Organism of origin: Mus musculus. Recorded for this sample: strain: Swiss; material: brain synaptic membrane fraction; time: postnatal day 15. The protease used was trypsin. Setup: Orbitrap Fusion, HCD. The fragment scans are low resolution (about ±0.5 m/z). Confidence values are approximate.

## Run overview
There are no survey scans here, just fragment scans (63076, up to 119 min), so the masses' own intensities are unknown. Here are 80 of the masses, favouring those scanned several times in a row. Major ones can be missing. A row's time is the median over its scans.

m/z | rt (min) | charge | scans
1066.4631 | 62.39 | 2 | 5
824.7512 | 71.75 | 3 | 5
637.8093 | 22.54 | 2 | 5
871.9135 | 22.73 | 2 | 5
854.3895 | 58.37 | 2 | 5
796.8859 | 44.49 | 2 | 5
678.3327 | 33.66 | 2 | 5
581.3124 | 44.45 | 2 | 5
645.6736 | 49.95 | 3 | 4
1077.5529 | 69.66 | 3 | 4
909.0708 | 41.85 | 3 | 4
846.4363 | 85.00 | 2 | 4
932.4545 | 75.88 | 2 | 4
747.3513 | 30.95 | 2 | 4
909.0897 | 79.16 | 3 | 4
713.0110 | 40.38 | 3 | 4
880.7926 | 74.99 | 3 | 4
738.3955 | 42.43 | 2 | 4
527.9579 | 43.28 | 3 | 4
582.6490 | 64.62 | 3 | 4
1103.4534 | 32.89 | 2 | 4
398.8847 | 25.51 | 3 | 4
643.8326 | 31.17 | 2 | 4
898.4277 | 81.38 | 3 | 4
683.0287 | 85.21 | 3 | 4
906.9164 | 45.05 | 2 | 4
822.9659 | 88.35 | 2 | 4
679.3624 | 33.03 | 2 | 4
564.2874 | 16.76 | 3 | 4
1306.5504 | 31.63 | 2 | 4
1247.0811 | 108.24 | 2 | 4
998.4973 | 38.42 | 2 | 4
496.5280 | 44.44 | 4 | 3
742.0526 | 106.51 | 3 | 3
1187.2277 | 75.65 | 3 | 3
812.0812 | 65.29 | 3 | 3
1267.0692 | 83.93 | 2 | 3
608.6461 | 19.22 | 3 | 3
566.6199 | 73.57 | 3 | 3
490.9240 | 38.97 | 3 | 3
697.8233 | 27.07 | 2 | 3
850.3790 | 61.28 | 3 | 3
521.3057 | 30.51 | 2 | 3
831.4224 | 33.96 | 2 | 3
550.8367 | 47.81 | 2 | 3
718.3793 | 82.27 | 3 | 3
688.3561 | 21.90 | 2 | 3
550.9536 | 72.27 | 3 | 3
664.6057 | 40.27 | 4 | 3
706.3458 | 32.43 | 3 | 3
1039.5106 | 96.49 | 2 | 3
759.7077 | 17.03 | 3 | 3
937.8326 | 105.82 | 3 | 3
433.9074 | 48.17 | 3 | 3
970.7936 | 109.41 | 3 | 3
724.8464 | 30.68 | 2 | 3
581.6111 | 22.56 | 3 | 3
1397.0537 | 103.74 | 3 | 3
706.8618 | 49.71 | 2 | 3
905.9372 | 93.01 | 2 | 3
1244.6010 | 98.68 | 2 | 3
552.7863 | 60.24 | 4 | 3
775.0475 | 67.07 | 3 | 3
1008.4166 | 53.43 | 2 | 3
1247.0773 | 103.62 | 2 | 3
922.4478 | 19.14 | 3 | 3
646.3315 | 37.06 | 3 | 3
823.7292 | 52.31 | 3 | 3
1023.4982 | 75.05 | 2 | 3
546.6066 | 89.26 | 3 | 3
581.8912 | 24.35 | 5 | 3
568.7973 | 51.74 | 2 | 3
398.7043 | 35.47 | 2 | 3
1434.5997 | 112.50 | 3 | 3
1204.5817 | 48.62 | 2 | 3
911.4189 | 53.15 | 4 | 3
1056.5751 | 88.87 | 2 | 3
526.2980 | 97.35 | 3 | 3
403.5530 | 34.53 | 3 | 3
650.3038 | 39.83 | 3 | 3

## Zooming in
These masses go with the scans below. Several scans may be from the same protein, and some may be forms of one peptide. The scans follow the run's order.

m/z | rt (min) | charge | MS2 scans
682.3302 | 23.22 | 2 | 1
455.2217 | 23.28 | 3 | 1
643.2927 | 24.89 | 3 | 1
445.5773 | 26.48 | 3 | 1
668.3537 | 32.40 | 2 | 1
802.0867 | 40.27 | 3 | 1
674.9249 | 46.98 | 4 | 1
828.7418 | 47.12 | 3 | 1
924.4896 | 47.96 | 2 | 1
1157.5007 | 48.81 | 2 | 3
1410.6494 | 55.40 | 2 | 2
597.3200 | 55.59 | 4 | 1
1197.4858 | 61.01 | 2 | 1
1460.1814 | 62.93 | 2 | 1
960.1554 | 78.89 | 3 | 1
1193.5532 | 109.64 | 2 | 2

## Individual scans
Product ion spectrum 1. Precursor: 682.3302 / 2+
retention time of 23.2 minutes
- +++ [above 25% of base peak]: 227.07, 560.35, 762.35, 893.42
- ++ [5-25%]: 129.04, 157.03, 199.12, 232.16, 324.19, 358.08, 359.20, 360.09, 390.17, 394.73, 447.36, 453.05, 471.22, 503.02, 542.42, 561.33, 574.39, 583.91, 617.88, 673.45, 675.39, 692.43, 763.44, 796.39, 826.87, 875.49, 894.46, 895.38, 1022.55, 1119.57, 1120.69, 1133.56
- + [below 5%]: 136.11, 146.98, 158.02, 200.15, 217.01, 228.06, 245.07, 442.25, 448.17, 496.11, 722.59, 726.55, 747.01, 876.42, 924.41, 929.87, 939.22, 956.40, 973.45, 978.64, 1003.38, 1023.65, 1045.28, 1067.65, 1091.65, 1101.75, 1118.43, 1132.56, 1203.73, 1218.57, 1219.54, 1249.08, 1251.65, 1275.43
Ranking:
1. EDPEMSTALSRK: confident
From: Protein FAM131B (Fam131b, Q3TY60)
Annotation:
m/z 146.98: y1+
m/z 390.17: y3+
m/z 574.39: y5+
m/z 675.39: y6+
m/z 762.35: y7+
m/z 893.42: y8+
m/z 447.36: y8++
m/z 1022.55: y9+
m/z 1119.57: y10+
m/z 560.35: y10++
m/z 617.88: y11++
m/z 245.07: b2+
m/z 471.22: b4+
m/z 129.04: y1-H2O+
m/z 875.49: y8-H2O+
m/z 227.07: b2-H2O+
m/z 324.19: b3-H2O+
m/z 453.05: b4-H2O+
m/z 956.40: b9-H2O+
m/z 217.01: a2+
m/z 673.45: precursor-H2O++
m/z 763.44: y7+ 13C
m/z 894.46: y8+ 13C
m/z 1023.65: y9+ 13C
m/z 1120.69: y10+ 13C

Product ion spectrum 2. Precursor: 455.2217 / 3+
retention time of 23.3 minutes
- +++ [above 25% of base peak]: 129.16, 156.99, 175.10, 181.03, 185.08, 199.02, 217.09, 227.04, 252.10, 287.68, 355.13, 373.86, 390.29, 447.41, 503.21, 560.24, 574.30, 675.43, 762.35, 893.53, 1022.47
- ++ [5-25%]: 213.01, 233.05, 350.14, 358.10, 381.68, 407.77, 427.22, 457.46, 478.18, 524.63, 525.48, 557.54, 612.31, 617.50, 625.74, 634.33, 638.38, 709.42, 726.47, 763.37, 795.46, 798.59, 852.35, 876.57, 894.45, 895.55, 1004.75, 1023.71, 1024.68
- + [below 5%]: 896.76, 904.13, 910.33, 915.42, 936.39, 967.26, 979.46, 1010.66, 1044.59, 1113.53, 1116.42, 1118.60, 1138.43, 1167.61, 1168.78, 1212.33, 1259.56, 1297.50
Same neutral mass as scan 1, at another charge and at about the same time. The peaks in common include scan 1's y5+, y6+, y7+, y8+, y8++, y9+, y10++ and y11++.
Ranking:
1. EDPEMSTALSRK: confident
From: Protein FAM131B (Fam131b, Q3TY60)
Annotation:
m/z 390.29: y3+
m/z 503.21: y4+
m/z 252.10: y4++
m/z 574.30: y5+
m/z 287.68: y5++
m/z 675.43: y6+
m/z 762.35: y7+
m/z 381.68: y7++
m/z 893.53: y8+
m/z 447.41: y8++
m/z 1022.47: y9+
m/z 560.24: y10++
m/z 373.86: y10+++
m/z 617.50: y11++
m/z 129.16: y1-H2O+
m/z 227.04: b2-H2O+
m/z 217.09: a2+
m/z 763.37: y7+ 13C
m/z 894.45: y8+ 13C

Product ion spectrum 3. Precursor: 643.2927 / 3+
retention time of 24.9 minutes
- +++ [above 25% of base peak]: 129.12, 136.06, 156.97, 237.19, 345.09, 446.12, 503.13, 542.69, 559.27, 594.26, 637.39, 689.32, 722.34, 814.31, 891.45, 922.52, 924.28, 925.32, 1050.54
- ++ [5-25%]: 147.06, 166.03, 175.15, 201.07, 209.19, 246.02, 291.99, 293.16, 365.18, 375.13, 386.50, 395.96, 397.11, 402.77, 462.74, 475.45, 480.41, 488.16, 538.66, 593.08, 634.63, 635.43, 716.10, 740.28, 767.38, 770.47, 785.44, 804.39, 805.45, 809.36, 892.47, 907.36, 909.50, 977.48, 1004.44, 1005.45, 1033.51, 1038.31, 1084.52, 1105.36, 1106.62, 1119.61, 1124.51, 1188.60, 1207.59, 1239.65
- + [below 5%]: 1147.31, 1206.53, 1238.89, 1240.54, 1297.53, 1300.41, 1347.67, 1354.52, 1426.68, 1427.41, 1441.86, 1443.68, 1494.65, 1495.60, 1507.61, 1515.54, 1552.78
Ranking:
1. RDTDAYSDLSDGEKEAR: confident
From: Protein FAM131B (Fam131b, Q3TY60)
Annotation:
m/z 175.15: y1+
m/z 246.02: y2+
m/z 375.13: y3+
m/z 689.32: y6+
m/z 804.39: y7+
m/z 891.45: y8+
m/z 446.12: y8++
m/z 1004.44: y9+
m/z 1119.61: y10+
m/z 1206.53: y11+
m/z 488.16: b4+
m/z 559.27: b5+
m/z 722.34: b6+
m/z 809.36: b7+
m/z 924.28: b8+
m/z 462.74: b8++
m/z 1124.51: b10+
m/z 1239.65: b11+
m/z 1188.60: y11-H2O+
m/z 907.36: b8-NH3+
m/z 129.12: a1+
m/z 345.09: a3+
m/z 402.77: y7++ or y11+++
m/z 503.13: y4+ or y9++
m/z 637.39: precursor-H2O+++
m/z 136.06: Y immonium
m/z 892.47: y8+ 13C
m/z 925.32: b8+ 13C
m/z 1240.54: b11+ 13C

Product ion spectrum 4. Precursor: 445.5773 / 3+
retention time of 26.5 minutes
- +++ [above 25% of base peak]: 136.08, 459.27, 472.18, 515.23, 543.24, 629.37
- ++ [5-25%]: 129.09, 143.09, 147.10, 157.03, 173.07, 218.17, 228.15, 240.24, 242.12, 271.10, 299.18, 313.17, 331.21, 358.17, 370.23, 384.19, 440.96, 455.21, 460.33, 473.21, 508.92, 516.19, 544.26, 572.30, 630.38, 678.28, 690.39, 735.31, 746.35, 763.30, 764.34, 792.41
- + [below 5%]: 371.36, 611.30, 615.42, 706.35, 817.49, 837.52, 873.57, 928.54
Ranking:
1. RNSNAYGIGALAK: confident
From: Protein FAM131B (Fam131b, Q3TY60)
Annotation:
m/z 147.10: y1+
m/z 218.17: y2+
m/z 331.21: y3+
m/z 459.27: y5+
m/z 572.30: y6+
m/z 629.37: y7+
m/z 792.41: y8+
m/z 271.10: b2+
m/z 358.17: b3+
m/z 472.18: b4+
m/z 543.24: b5+
m/z 706.35: b6+
m/z 763.30: b7+
m/z 313.17: y3-H2O+
m/z 384.19: y4-H2O+
m/z 455.21: b4-NH3+
m/z 746.35: b7-NH3+
m/z 515.23: a5+
m/z 129.09: a1+ or y1-H2O+
m/z 136.08: Y immonium
m/z 460.33: y5+ 13C
m/z 473.21: b4+ 13C
m/z 544.26: b5+ 13C
m/z 630.38: y7+ 13C
m/z 764.34: b7+ 13C

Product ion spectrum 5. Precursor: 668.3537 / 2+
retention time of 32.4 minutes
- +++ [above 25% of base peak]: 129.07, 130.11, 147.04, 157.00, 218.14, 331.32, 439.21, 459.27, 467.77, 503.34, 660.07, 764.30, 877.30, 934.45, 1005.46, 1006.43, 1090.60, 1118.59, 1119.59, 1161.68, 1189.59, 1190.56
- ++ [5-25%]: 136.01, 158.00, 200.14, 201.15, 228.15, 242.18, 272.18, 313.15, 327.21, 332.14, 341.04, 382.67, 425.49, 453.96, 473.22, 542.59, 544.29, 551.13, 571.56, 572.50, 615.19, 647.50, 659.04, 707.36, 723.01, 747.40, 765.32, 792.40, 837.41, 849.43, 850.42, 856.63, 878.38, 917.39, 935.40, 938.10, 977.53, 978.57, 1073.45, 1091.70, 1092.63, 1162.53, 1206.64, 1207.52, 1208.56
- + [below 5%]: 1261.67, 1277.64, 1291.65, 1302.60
Relative to scan 4, the neutral mass is about 0.98 Da heavier. Recurring here: scan 4's y1+, y2+, y3+, y5+, y6+ and y8+.
Ranking:
1. RN(deam)SNAYGIGALAK: likely
2. RNSN(deam)AYGIGALAK: unlikely
From: Protein FAM131B (Fam131b, Q3TY60)
Annotation under the best match:
m/z 147.04: y1+
m/z 218.14: y2+
m/z 331.32: y3+
m/z 459.27: y5+
m/z 572.50: y6+
m/z 792.40: y8+
m/z 977.53: y10+
m/z 272.18: b2+
m/z 473.22: b4+
m/z 544.29: b5+
m/z 707.36: b6+
m/z 764.30: b7+
m/z 382.67: b7++
m/z 877.30: b8+
m/z 439.21: b8++
m/z 934.45: b9+
m/z 467.77: b9++
m/z 1005.46: b10+
m/z 503.34: b10++
m/z 1118.59: b11+
m/z 1189.59: b12+
m/z 200.14: y2-H2O+
m/z 313.15: y3-H2O+
m/z 341.04: b3-H2O+
m/z 917.39: b9-NH3+
m/z 129.07: a1+
m/z 849.43: a8+
m/z 1161.68: y12-H2O+ or a12+
m/z 136.01: Y immonium
m/z 765.32: b7+ 13C
m/z 935.40: b9+ 13C
m/z 978.57: y10+ 13C
m/z 1006.43: b10+ 13C
m/z 1119.59: b11+ 13C
m/z 1190.56: b12+ 13C

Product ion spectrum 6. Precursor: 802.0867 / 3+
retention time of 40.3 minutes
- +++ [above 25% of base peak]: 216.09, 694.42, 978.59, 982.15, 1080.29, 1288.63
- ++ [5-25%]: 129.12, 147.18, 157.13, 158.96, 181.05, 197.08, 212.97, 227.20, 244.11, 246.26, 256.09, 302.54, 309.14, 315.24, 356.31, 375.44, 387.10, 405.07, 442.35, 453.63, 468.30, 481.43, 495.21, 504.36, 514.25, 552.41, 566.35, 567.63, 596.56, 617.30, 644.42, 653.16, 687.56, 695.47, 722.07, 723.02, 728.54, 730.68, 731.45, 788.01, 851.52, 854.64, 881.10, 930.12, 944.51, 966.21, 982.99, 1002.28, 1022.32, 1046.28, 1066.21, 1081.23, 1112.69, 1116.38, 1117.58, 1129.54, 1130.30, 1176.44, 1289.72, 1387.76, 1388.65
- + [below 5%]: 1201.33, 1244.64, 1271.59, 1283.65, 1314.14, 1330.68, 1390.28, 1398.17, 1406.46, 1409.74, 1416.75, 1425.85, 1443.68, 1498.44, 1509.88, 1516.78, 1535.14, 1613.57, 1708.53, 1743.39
Ranking:
1. TGIRTDSREDEISPPPPNPVVK: confident
From: cAMP-dependent protein kinase type I-alpha regulatory subunit (Prkar1a, Q9DBC7)
Annotation:
m/z 147.18: y1+
m/z 246.26: y2+
m/z 442.35: y4+
m/z 944.51: y9+
m/z 881.10: y16++
m/z 644.42: b6+
m/z 731.45: b7+
m/z 566.35: b10++
m/z 687.56: b12++
m/z 552.41: b15+++
m/z 617.30: b17+++
m/z 982.15: b18++
m/z 1080.29: b20++
m/z 1129.54: b21++
m/z 129.12: y1-H2O+
m/z 1443.68: b13-NH3+
m/z 722.07: b13-H2O++
m/z 244.11: a3+

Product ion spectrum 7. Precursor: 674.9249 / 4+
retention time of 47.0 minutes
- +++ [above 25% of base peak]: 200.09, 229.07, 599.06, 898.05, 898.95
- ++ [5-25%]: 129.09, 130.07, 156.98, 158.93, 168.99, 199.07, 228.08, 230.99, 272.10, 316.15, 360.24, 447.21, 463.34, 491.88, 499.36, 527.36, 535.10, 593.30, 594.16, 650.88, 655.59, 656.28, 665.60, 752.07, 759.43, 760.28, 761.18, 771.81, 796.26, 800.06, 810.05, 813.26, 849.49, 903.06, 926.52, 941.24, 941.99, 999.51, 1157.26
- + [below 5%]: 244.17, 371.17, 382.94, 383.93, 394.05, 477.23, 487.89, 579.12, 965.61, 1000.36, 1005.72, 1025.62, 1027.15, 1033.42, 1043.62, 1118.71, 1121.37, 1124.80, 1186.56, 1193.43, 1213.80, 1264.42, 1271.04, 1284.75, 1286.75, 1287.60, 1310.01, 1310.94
Ranking: unassigned

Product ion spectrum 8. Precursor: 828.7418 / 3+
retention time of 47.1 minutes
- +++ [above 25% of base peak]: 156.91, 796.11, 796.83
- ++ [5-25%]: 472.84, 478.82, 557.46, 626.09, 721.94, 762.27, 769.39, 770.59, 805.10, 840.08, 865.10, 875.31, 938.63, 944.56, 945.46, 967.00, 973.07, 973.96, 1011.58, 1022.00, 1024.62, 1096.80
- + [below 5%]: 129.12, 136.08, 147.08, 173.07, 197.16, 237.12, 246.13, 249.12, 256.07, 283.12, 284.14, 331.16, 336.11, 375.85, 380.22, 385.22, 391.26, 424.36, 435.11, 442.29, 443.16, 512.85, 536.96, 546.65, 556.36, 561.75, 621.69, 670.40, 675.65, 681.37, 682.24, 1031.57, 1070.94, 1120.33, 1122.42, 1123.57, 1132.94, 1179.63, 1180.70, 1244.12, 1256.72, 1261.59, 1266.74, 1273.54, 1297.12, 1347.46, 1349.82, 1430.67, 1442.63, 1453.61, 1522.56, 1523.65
Ranking:
1. T(ph)GIRTDSREDEISPPPPNPVVK: possible
2. TGIRT(ph)DSREDEISPPPPNPVVK: unlikely
3. TGIRTDS(ph)REDEISPPPPNPVVK: unlikely
From: cAMP-dependent protein kinase type I-alpha regulatory subunit (Prkar1a, Q9DBC7)
Annotation under the best match:
m/z 147.08: y1+
m/z 246.13: y2+
m/z 442.29: y4+
m/z 556.36: y5+
m/z 375.85: y7++
m/z 944.56: y9+
m/z 472.84: y9++
m/z 1031.57: y10+
m/z 938.63: y17++
m/z 1453.61: b12+
m/z 129.12: y1-H2O+
m/z 256.07: b5-H3PO4++
m/z 435.11: b8-H3PO4++
m/z 557.46: b10-H3PO4++
m/z 621.69: b11-H3PO4++
m/z 1442.63: b13-H3PO4+
m/z 1522.56: b13-H2O+
m/z 721.94: b13-H3PO4++
m/z 770.59: b14-H3PO4++
m/z 973.07: b18-H3PO4++
m/z 762.27: b13-H2O++ or b13-NH3++
m/z 1022.00: b18++ or b19-H3PO4++
m/z 796.11: precursor-H3PO4+++
m/z 945.46: y9+ 13C

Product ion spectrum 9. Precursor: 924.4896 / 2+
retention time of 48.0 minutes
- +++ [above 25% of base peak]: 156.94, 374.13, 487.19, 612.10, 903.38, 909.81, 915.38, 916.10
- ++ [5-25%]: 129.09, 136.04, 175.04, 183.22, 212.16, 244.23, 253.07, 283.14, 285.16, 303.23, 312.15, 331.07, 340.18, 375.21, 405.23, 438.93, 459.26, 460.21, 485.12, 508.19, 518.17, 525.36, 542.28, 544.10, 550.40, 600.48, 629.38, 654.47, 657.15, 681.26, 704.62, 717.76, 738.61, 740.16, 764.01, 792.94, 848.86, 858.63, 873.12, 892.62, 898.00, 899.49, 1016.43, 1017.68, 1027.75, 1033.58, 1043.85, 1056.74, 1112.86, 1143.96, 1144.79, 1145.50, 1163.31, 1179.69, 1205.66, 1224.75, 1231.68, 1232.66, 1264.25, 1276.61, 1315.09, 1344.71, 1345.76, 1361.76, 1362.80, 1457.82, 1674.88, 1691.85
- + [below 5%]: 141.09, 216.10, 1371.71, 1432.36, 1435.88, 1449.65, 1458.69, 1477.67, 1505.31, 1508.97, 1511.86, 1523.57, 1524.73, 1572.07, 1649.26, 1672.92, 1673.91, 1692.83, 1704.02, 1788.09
Ranking:
1. SSQALLSQLYQSPNRR: confident
From: ELAV-like protein 4 (Elavl4, Q61701)
Annotation:
m/z 331.07: y2+
m/z 542.28: y4+
m/z 629.38: y5+
m/z 1033.58: y8+
m/z 1361.76: y11+
m/z 681.26: y11++
m/z 303.23: b3+
m/z 374.13: b4+
m/z 487.19: b5+
m/z 600.48: b6+
m/z 903.38: y7-NH3+
m/z 1016.43: y8-NH3+
m/z 1231.68: y10-NH3+
m/z 1344.71: y11-NH3+
m/z 1457.82: y12-NH3+
m/z 285.16: b3-H2O+
m/z 459.26: a5+
m/z 156.94: b2-H2O+ or y1-H2O+
m/z 175.04: b2+ or y1+
m/z 915.38: precursor-H2O++
m/z 136.04: Y immonium
m/z 375.21: b4+ 13C
m/z 1232.66: y10-NH3+ 13C
m/z 1345.76: y11-NH3+ 13C
m/z 1458.69: y12-NH3+ 13C

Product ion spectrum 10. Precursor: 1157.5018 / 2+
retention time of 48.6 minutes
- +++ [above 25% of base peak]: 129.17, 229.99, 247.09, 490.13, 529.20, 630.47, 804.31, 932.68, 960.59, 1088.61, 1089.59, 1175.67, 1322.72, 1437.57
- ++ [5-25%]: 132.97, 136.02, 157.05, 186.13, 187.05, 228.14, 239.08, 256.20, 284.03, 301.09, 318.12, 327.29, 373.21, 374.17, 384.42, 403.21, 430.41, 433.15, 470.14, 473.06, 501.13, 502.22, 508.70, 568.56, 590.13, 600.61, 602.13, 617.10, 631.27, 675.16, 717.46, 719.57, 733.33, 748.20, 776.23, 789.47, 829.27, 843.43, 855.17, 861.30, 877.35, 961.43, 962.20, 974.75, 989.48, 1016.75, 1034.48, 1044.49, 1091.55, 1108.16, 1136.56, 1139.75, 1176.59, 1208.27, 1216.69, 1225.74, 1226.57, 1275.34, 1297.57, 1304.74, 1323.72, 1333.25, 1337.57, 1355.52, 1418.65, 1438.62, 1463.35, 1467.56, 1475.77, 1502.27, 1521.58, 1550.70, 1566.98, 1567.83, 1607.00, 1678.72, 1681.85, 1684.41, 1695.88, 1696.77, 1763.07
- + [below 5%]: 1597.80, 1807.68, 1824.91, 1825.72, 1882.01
Ranking:
1. KVSDVTSSGVQSFDEEEGDANN: confident
From: Protein FAM131B (Fam131b, Q3TY60)
Annotation:
m/z 132.97: y1+
m/z 247.09: y2+
m/z 318.12: y3+
m/z 433.15: y4+
m/z 490.13: y5+
m/z 748.20: y7+
m/z 877.35: y8+
m/z 1226.57: y11+
m/z 1597.80: y15+
m/z 228.14: b2+
m/z 430.41: b4+
m/z 529.20: b5+
m/z 630.47: b6+
m/z 717.46: b7+
m/z 804.31: b8+
m/z 861.30: b9+
m/z 960.59: b10+
m/z 1088.61: b11+
m/z 1175.67: b12+
m/z 1322.72: b13+
m/z 1437.57: b14+
m/z 719.57: b14++
m/z 1566.98: b15+
m/z 1695.88: b16+
m/z 1824.91: b17+
m/z 1882.01: b18+
m/z 1091.55: b21++
m/z 301.09: y3-NH3+
m/z 1337.57: y12-NH3+
m/z 843.43: b9-H2O+
m/z 1304.74: b13-H2O+
m/z 1678.72: b16-NH3+
m/z 1807.68: b17-NH3+
m/z 932.68: a10+ or b18-H2O++
m/z 631.27: b6+ 13C
m/z 961.43: b10+ 13C
m/z 1089.59: b11+ 13C
m/z 1176.59: b12+ 13C
m/z 1323.72: b13+ 13C
m/z 1438.62: b14+ 13C
m/z 1696.77: b16+ 13C
m/z 1825.72: b17+ 13C

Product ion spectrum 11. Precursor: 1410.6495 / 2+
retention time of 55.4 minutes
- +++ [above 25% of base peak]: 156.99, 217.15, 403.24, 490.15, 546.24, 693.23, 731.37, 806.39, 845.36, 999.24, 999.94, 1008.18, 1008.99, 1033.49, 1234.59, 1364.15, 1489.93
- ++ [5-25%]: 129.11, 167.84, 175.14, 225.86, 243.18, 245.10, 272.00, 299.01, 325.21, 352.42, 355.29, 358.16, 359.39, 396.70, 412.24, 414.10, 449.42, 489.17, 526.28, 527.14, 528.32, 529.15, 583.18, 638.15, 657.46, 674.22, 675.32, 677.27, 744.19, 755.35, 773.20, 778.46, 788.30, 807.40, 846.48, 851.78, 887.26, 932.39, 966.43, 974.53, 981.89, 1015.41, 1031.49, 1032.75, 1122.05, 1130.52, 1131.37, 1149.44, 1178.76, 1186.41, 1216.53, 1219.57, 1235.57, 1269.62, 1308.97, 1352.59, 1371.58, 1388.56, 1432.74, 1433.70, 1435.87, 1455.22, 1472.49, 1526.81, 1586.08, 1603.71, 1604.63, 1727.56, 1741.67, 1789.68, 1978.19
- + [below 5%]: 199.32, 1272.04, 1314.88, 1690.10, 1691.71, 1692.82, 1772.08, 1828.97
Ranking:
1. MIISTMEPQVSNGPTSNTSNGPSSNNR: confident
From: ELAV-like protein 4 (Elavl4, Q61701)
Annotation:
m/z 175.14: y1+
m/z 403.24: y3+
m/z 490.15: y4+
m/z 674.22: y6+
m/z 731.37: y7+
m/z 845.36: y8+
m/z 932.39: y9+
m/z 1033.49: y10+
m/z 1234.59: y12+
m/z 1432.74: y14+
m/z 1603.71: y16+
m/z 1789.68: y18+
m/z 1008.18: y20++
m/z 245.10: b2+
m/z 358.16: b3+
m/z 546.24: b5+
m/z 677.27: b6+
m/z 806.39: b7+
m/z 1031.49: b9+
m/z 1130.52: b10+
m/z 1388.56: b13+
m/z 156.99: y1-H2O+
m/z 1015.41: y10-H2O+
m/z 1216.53: y12-H2O+
m/z 1472.49: y15-NH3+
m/z 528.32: b5-H2O+
m/z 788.30: b7-H2O+
m/z 1371.58: b13-NH3+
m/z 217.15: a2+
m/z 778.46: a7+
m/z 807.40: b7+ 13C
m/z 846.48: y8+ 13C
m/z 1131.37: b10+ 13C
m/z 1235.57: y12+ 13C
m/z 1433.70: y14+ 13C
m/z 1604.63: y16+ 13C

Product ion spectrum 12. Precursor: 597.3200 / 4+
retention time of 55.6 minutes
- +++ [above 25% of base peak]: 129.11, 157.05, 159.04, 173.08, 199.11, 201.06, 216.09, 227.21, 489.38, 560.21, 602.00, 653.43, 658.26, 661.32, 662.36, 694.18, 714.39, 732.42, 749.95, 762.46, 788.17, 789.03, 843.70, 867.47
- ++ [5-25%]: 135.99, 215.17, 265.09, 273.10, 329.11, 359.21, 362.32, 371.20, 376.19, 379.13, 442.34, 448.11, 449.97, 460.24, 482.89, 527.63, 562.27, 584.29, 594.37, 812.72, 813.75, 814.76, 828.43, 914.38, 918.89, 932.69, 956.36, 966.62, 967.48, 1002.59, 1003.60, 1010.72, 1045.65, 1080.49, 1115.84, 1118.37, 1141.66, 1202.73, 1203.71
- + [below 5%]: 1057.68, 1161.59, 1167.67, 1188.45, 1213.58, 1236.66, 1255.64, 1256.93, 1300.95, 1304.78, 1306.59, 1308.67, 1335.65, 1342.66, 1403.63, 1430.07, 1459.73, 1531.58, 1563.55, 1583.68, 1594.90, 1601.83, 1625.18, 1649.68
Ranking:
1. TVKESHGSVELSSLSLATAINSR: confident
From: E3 ubiquitin-protein ligase RNF213 (Rnf213, E9Q555)
Annotation:
m/z 376.19: y3+
m/z 489.38: y4+
m/z 560.21: y5+
m/z 661.32: y6+
m/z 732.42: y7+
m/z 932.69: y9+
m/z 1045.65: y10+
m/z 201.06: b2+
m/z 329.11: b3+
m/z 273.10: b5++
m/z 527.63: b10++
m/z 1167.67: b11+
m/z 584.29: b11++
m/z 448.11: b13+++
m/z 157.05: y1-H2O+
m/z 359.21: y3-NH3+
m/z 1236.66: b12-H2O+
m/z 662.36: b13-H2O++
m/z 173.08: a2+
m/z 762.46: y22+++ or b15-H2O++
m/z 828.43: y8-NH3+ or b16++

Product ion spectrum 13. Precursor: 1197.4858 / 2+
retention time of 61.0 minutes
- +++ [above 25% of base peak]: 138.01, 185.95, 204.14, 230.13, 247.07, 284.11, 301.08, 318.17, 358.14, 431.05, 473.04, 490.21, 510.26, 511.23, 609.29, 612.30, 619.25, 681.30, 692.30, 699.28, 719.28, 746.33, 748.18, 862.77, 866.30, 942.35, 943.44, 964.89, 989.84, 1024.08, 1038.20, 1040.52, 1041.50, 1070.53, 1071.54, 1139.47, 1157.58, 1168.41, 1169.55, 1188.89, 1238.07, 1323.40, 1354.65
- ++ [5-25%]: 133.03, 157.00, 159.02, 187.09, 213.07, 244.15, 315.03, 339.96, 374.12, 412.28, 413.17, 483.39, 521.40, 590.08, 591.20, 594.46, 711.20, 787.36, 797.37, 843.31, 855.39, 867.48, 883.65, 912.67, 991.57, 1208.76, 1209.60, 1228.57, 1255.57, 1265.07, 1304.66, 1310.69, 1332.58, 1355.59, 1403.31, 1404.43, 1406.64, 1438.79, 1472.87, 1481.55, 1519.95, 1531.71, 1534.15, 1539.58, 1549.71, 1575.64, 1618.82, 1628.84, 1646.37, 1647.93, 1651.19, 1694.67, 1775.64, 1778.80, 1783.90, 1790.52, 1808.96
Relative to scan 10, this peptide measures about 79.97 Da heavier. The peaks in common include scan 10's y1+, y2+, y3+, y5+ and y7+. Moved by the same mass: that scan's b4+ to 510.26, b5+ to 609.29, b7+ to 797.37, b10+ to 1040.52, b11+ to 1168.41.
Ranking:
1. KVS(ph)DVTSSGVQSFDEEEGDANN: likely
From: Protein FAM131B (Fam131b, Q3TY60), if the peptide is right
Annotation:
m/z 133.03: y1+
m/z 247.07: y2+
m/z 318.17: y3+
m/z 490.21: y5+
m/z 619.25: y6+
m/z 748.18: y7+
m/z 1139.47: y10+
m/z 1354.65: y12+
m/z 510.26: b4+
m/z 609.29: b5+
m/z 797.37: b7+
m/z 1040.52: b10+
m/z 1168.41: b11+
m/z 1255.57: b12+
m/z 1775.64: b16+
m/z 230.13: y2-NH3+
m/z 412.28: b4-H3PO4+
m/z 511.23: b5-H3PO4+
m/z 612.30: b6-H3PO4+
m/z 692.30: b6-H2O+
m/z 699.28: b7-H3PO4+
m/z 866.30: b8-H2O+
m/z 1070.53: b11-H3PO4+
m/z 1157.58: b12-H3PO4+
m/z 1304.66: b13-H3PO4+
m/z 1618.82: a15+
m/z 867.48: b8-H2O+ 13C
m/z 1071.54: b11-H3PO4+ 13C
m/z 1169.55: b11+ 13C
m/z 1355.59: y12+ 13C

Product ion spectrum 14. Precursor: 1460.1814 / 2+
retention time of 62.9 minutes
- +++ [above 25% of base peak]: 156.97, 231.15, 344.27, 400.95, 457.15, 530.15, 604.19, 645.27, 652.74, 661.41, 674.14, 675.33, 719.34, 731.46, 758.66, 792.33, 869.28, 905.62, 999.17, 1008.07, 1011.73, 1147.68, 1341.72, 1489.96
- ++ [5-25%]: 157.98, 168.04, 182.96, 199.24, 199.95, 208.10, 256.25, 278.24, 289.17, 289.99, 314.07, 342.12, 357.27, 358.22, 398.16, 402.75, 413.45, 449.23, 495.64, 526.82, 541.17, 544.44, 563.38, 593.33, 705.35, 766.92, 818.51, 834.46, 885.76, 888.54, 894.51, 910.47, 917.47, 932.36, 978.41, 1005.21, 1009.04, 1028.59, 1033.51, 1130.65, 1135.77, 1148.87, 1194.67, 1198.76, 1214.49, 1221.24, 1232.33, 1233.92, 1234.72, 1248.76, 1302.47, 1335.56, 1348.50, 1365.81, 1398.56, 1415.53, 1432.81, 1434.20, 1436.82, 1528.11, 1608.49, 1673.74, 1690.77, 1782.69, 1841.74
Against scan 11, the neutral mass is about 99.06 Da heavier. Recurring here: that scan's y6+, y7+, y9+, y10+, y14+ and y20++. Moved by the same mass: scan 11's b2+ to 344.27 (b3+ here), b3+ to 457.15 (b4+ here), b5+ to 645.27 (b6+ here), b7+ to 905.62 (b8+ here), b9+ to 1130.65 (b10+ here).
Ranking:
1. VMIISTMEPQVSNGPTSNTSNGPSSNNR: confident
From: a variant or close relative of ELAV-like protein 4 (Elavl4, Q61701)
Annotation:
m/z 289.17: y2+
m/z 674.14: y6+
m/z 731.46: y7+
m/z 932.36: y9+
m/z 1033.51: y10+
m/z 1147.68: y11+
m/z 1335.56: y13+
m/z 1432.81: y14+
m/z 1489.96: y15+
m/z 1690.77: y17+
m/z 1008.07: y20++
m/z 1232.33: y24++
m/z 231.15: b2+
m/z 344.27: b3+
m/z 457.15: b4+
m/z 544.44: b5+
m/z 645.27: b6+
m/z 905.62: b8+
m/z 1130.65: b10+
m/z 1673.74: y17-NH3+
m/z 999.17: y20-H2O++
m/z 758.66: b7-H2O+
m/z 1148.87: y11+ 13C

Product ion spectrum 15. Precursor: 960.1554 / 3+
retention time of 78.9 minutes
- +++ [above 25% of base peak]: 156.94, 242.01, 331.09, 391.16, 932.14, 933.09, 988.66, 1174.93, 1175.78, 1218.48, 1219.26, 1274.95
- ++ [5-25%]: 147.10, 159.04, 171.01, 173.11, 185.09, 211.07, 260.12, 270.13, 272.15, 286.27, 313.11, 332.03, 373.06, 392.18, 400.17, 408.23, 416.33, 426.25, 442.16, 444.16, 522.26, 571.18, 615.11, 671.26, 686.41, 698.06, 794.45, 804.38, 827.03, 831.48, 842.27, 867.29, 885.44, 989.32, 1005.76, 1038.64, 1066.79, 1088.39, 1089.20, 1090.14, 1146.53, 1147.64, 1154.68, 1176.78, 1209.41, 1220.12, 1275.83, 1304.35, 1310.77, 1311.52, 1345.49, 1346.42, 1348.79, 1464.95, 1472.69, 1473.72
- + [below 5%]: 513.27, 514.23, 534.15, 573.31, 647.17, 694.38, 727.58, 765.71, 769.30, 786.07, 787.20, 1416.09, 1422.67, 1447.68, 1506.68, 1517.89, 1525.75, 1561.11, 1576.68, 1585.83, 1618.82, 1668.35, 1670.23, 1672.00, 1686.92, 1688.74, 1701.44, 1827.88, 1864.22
Ranking:
1. STAALSGDTVIPICPRSASCSPIIM(ox)PFK: confident
From: Isoform 2 of Ensconsin (Map7, O88735-2)
Annotation:
m/z 147.10: y1+
m/z 391.16: y3+
m/z 1209.41: y11+
m/z 827.03: y15++
m/z 932.14: y17++
m/z 988.66: y18++
m/z 1088.39: y20++
m/z 1146.53: y21++
m/z 1174.93: y22++
m/z 1218.48: y23++
m/z 1274.95: y24++
m/z 1345.49: y26++
m/z 260.12: b3+
m/z 331.09: b4+
m/z 444.16: b5+
m/z 804.38: b9+
m/z 1827.88: b19+
m/z 373.06: y3-H2O+
m/z 171.01: b2-H2O+
m/z 242.01: b3-H2O+
m/z 313.11: b4-H2O+
m/z 426.25: b5-H2O+
m/z 513.27: b6-H2O+
m/z 885.44: b10-H2O+
m/z 1311.52: b14-H2O+
m/z 392.18: y3+ 13C

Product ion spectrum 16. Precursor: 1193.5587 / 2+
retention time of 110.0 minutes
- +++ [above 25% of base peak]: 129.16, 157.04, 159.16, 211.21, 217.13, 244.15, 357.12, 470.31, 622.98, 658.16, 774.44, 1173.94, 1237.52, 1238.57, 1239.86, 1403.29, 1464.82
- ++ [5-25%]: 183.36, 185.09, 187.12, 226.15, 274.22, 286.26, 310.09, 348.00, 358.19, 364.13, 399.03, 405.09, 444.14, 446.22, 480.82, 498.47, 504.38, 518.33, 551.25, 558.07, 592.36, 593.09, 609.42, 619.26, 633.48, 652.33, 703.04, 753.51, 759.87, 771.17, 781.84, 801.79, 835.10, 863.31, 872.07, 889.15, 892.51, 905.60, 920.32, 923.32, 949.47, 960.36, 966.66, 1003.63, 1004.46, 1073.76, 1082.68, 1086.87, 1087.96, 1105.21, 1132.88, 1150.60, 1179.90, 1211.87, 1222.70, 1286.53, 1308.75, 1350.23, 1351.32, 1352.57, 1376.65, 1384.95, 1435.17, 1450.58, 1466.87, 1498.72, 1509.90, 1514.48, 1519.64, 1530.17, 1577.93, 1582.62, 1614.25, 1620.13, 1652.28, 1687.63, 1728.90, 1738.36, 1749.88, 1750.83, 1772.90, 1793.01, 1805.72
Ranking:
1. TDFSWDGINLSM(ox)EDTTSILPK: confident
From: Protein FAM131B (Fam131b, Q3TY60)
Annotation:
m/z 244.15: y2+
m/z 357.12: y3+
m/z 470.31: y4+
m/z 658.16: y6+
m/z 1003.63: y9+
m/z 1150.60: y10+
m/z 1237.52: y11+
m/z 1464.82: y13+
m/z 1577.93: y14+
m/z 1749.88: y16+
m/z 217.13: b2+
m/z 364.13: b3+
m/z 1728.90: b15+
m/z 129.16: y1-H2O+
m/z 226.15: y2-H2O+
m/z 619.26: b5-H2O+ or y11++
m/z 159.16: W immonium
m/z 1238.57: y11+ 13C
m/z 1750.83: y16+ 13C

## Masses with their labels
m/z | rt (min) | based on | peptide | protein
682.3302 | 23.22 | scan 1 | EDPEMSTALSRK | Fam131b
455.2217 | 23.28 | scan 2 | EDPEMSTALSRK | Fam131b
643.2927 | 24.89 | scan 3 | RDTDAYSDLSDGEKEAR | Fam131b
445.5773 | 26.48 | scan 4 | RNSNAYGIGALAK | Fam131b
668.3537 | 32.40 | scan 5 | RN(deam)SNAYGIGALAK (site uncertain) | Fam131b
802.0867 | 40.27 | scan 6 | TGIRTDSREDEISPPPPNPVVK | Prkar1a
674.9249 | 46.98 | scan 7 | unassigned | -
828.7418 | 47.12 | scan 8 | T(ph)GIRTDSREDEISPPPPNPVVK (site uncertain) | Prkar1a
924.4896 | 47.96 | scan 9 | SSQALLSQLYQSPNRR | Elavl4
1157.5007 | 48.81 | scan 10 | KVSDVTSSGVQSFDEEEGDANN | Fam131b
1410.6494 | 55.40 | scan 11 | MIISTMEPQVSNGPTSNTSNGPSSNNR | Elavl4
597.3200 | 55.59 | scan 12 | TVKESHGSVELSSLSLATAINSR | Rnf213
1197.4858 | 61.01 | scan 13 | KVS(ph)DVTSSGVQSFDEEEGDANN (uncertain) | Fam131b, if the peptide is right
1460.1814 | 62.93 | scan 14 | VMIISTMEPQVSNGPTSNTSNGPSSNNR | a variant or close relative of Elavl4
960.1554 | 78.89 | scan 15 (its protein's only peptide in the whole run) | STAALSGDTVIPICPRSASCSPIIM(ox)PFK | Map7 (rests on one peptide)
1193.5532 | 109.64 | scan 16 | TDFSWDGINLSM(ox)EDTTSILPK | Fam131b

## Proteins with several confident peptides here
- Scans 1, 2, 3, 4, 5, 10 and 16: 5 peptides of Protein FAM131B (Fam131b, Q3TY60). These scans cover residues 22-42, 45-57, 108-124 and 300-332 of its 332 residues. Scan 13 may belong here too.
- Scans 9, 11 and 14: 3 peptides of ELAV-like protein 4 (Elavl4, Q61701) or of its close relatives.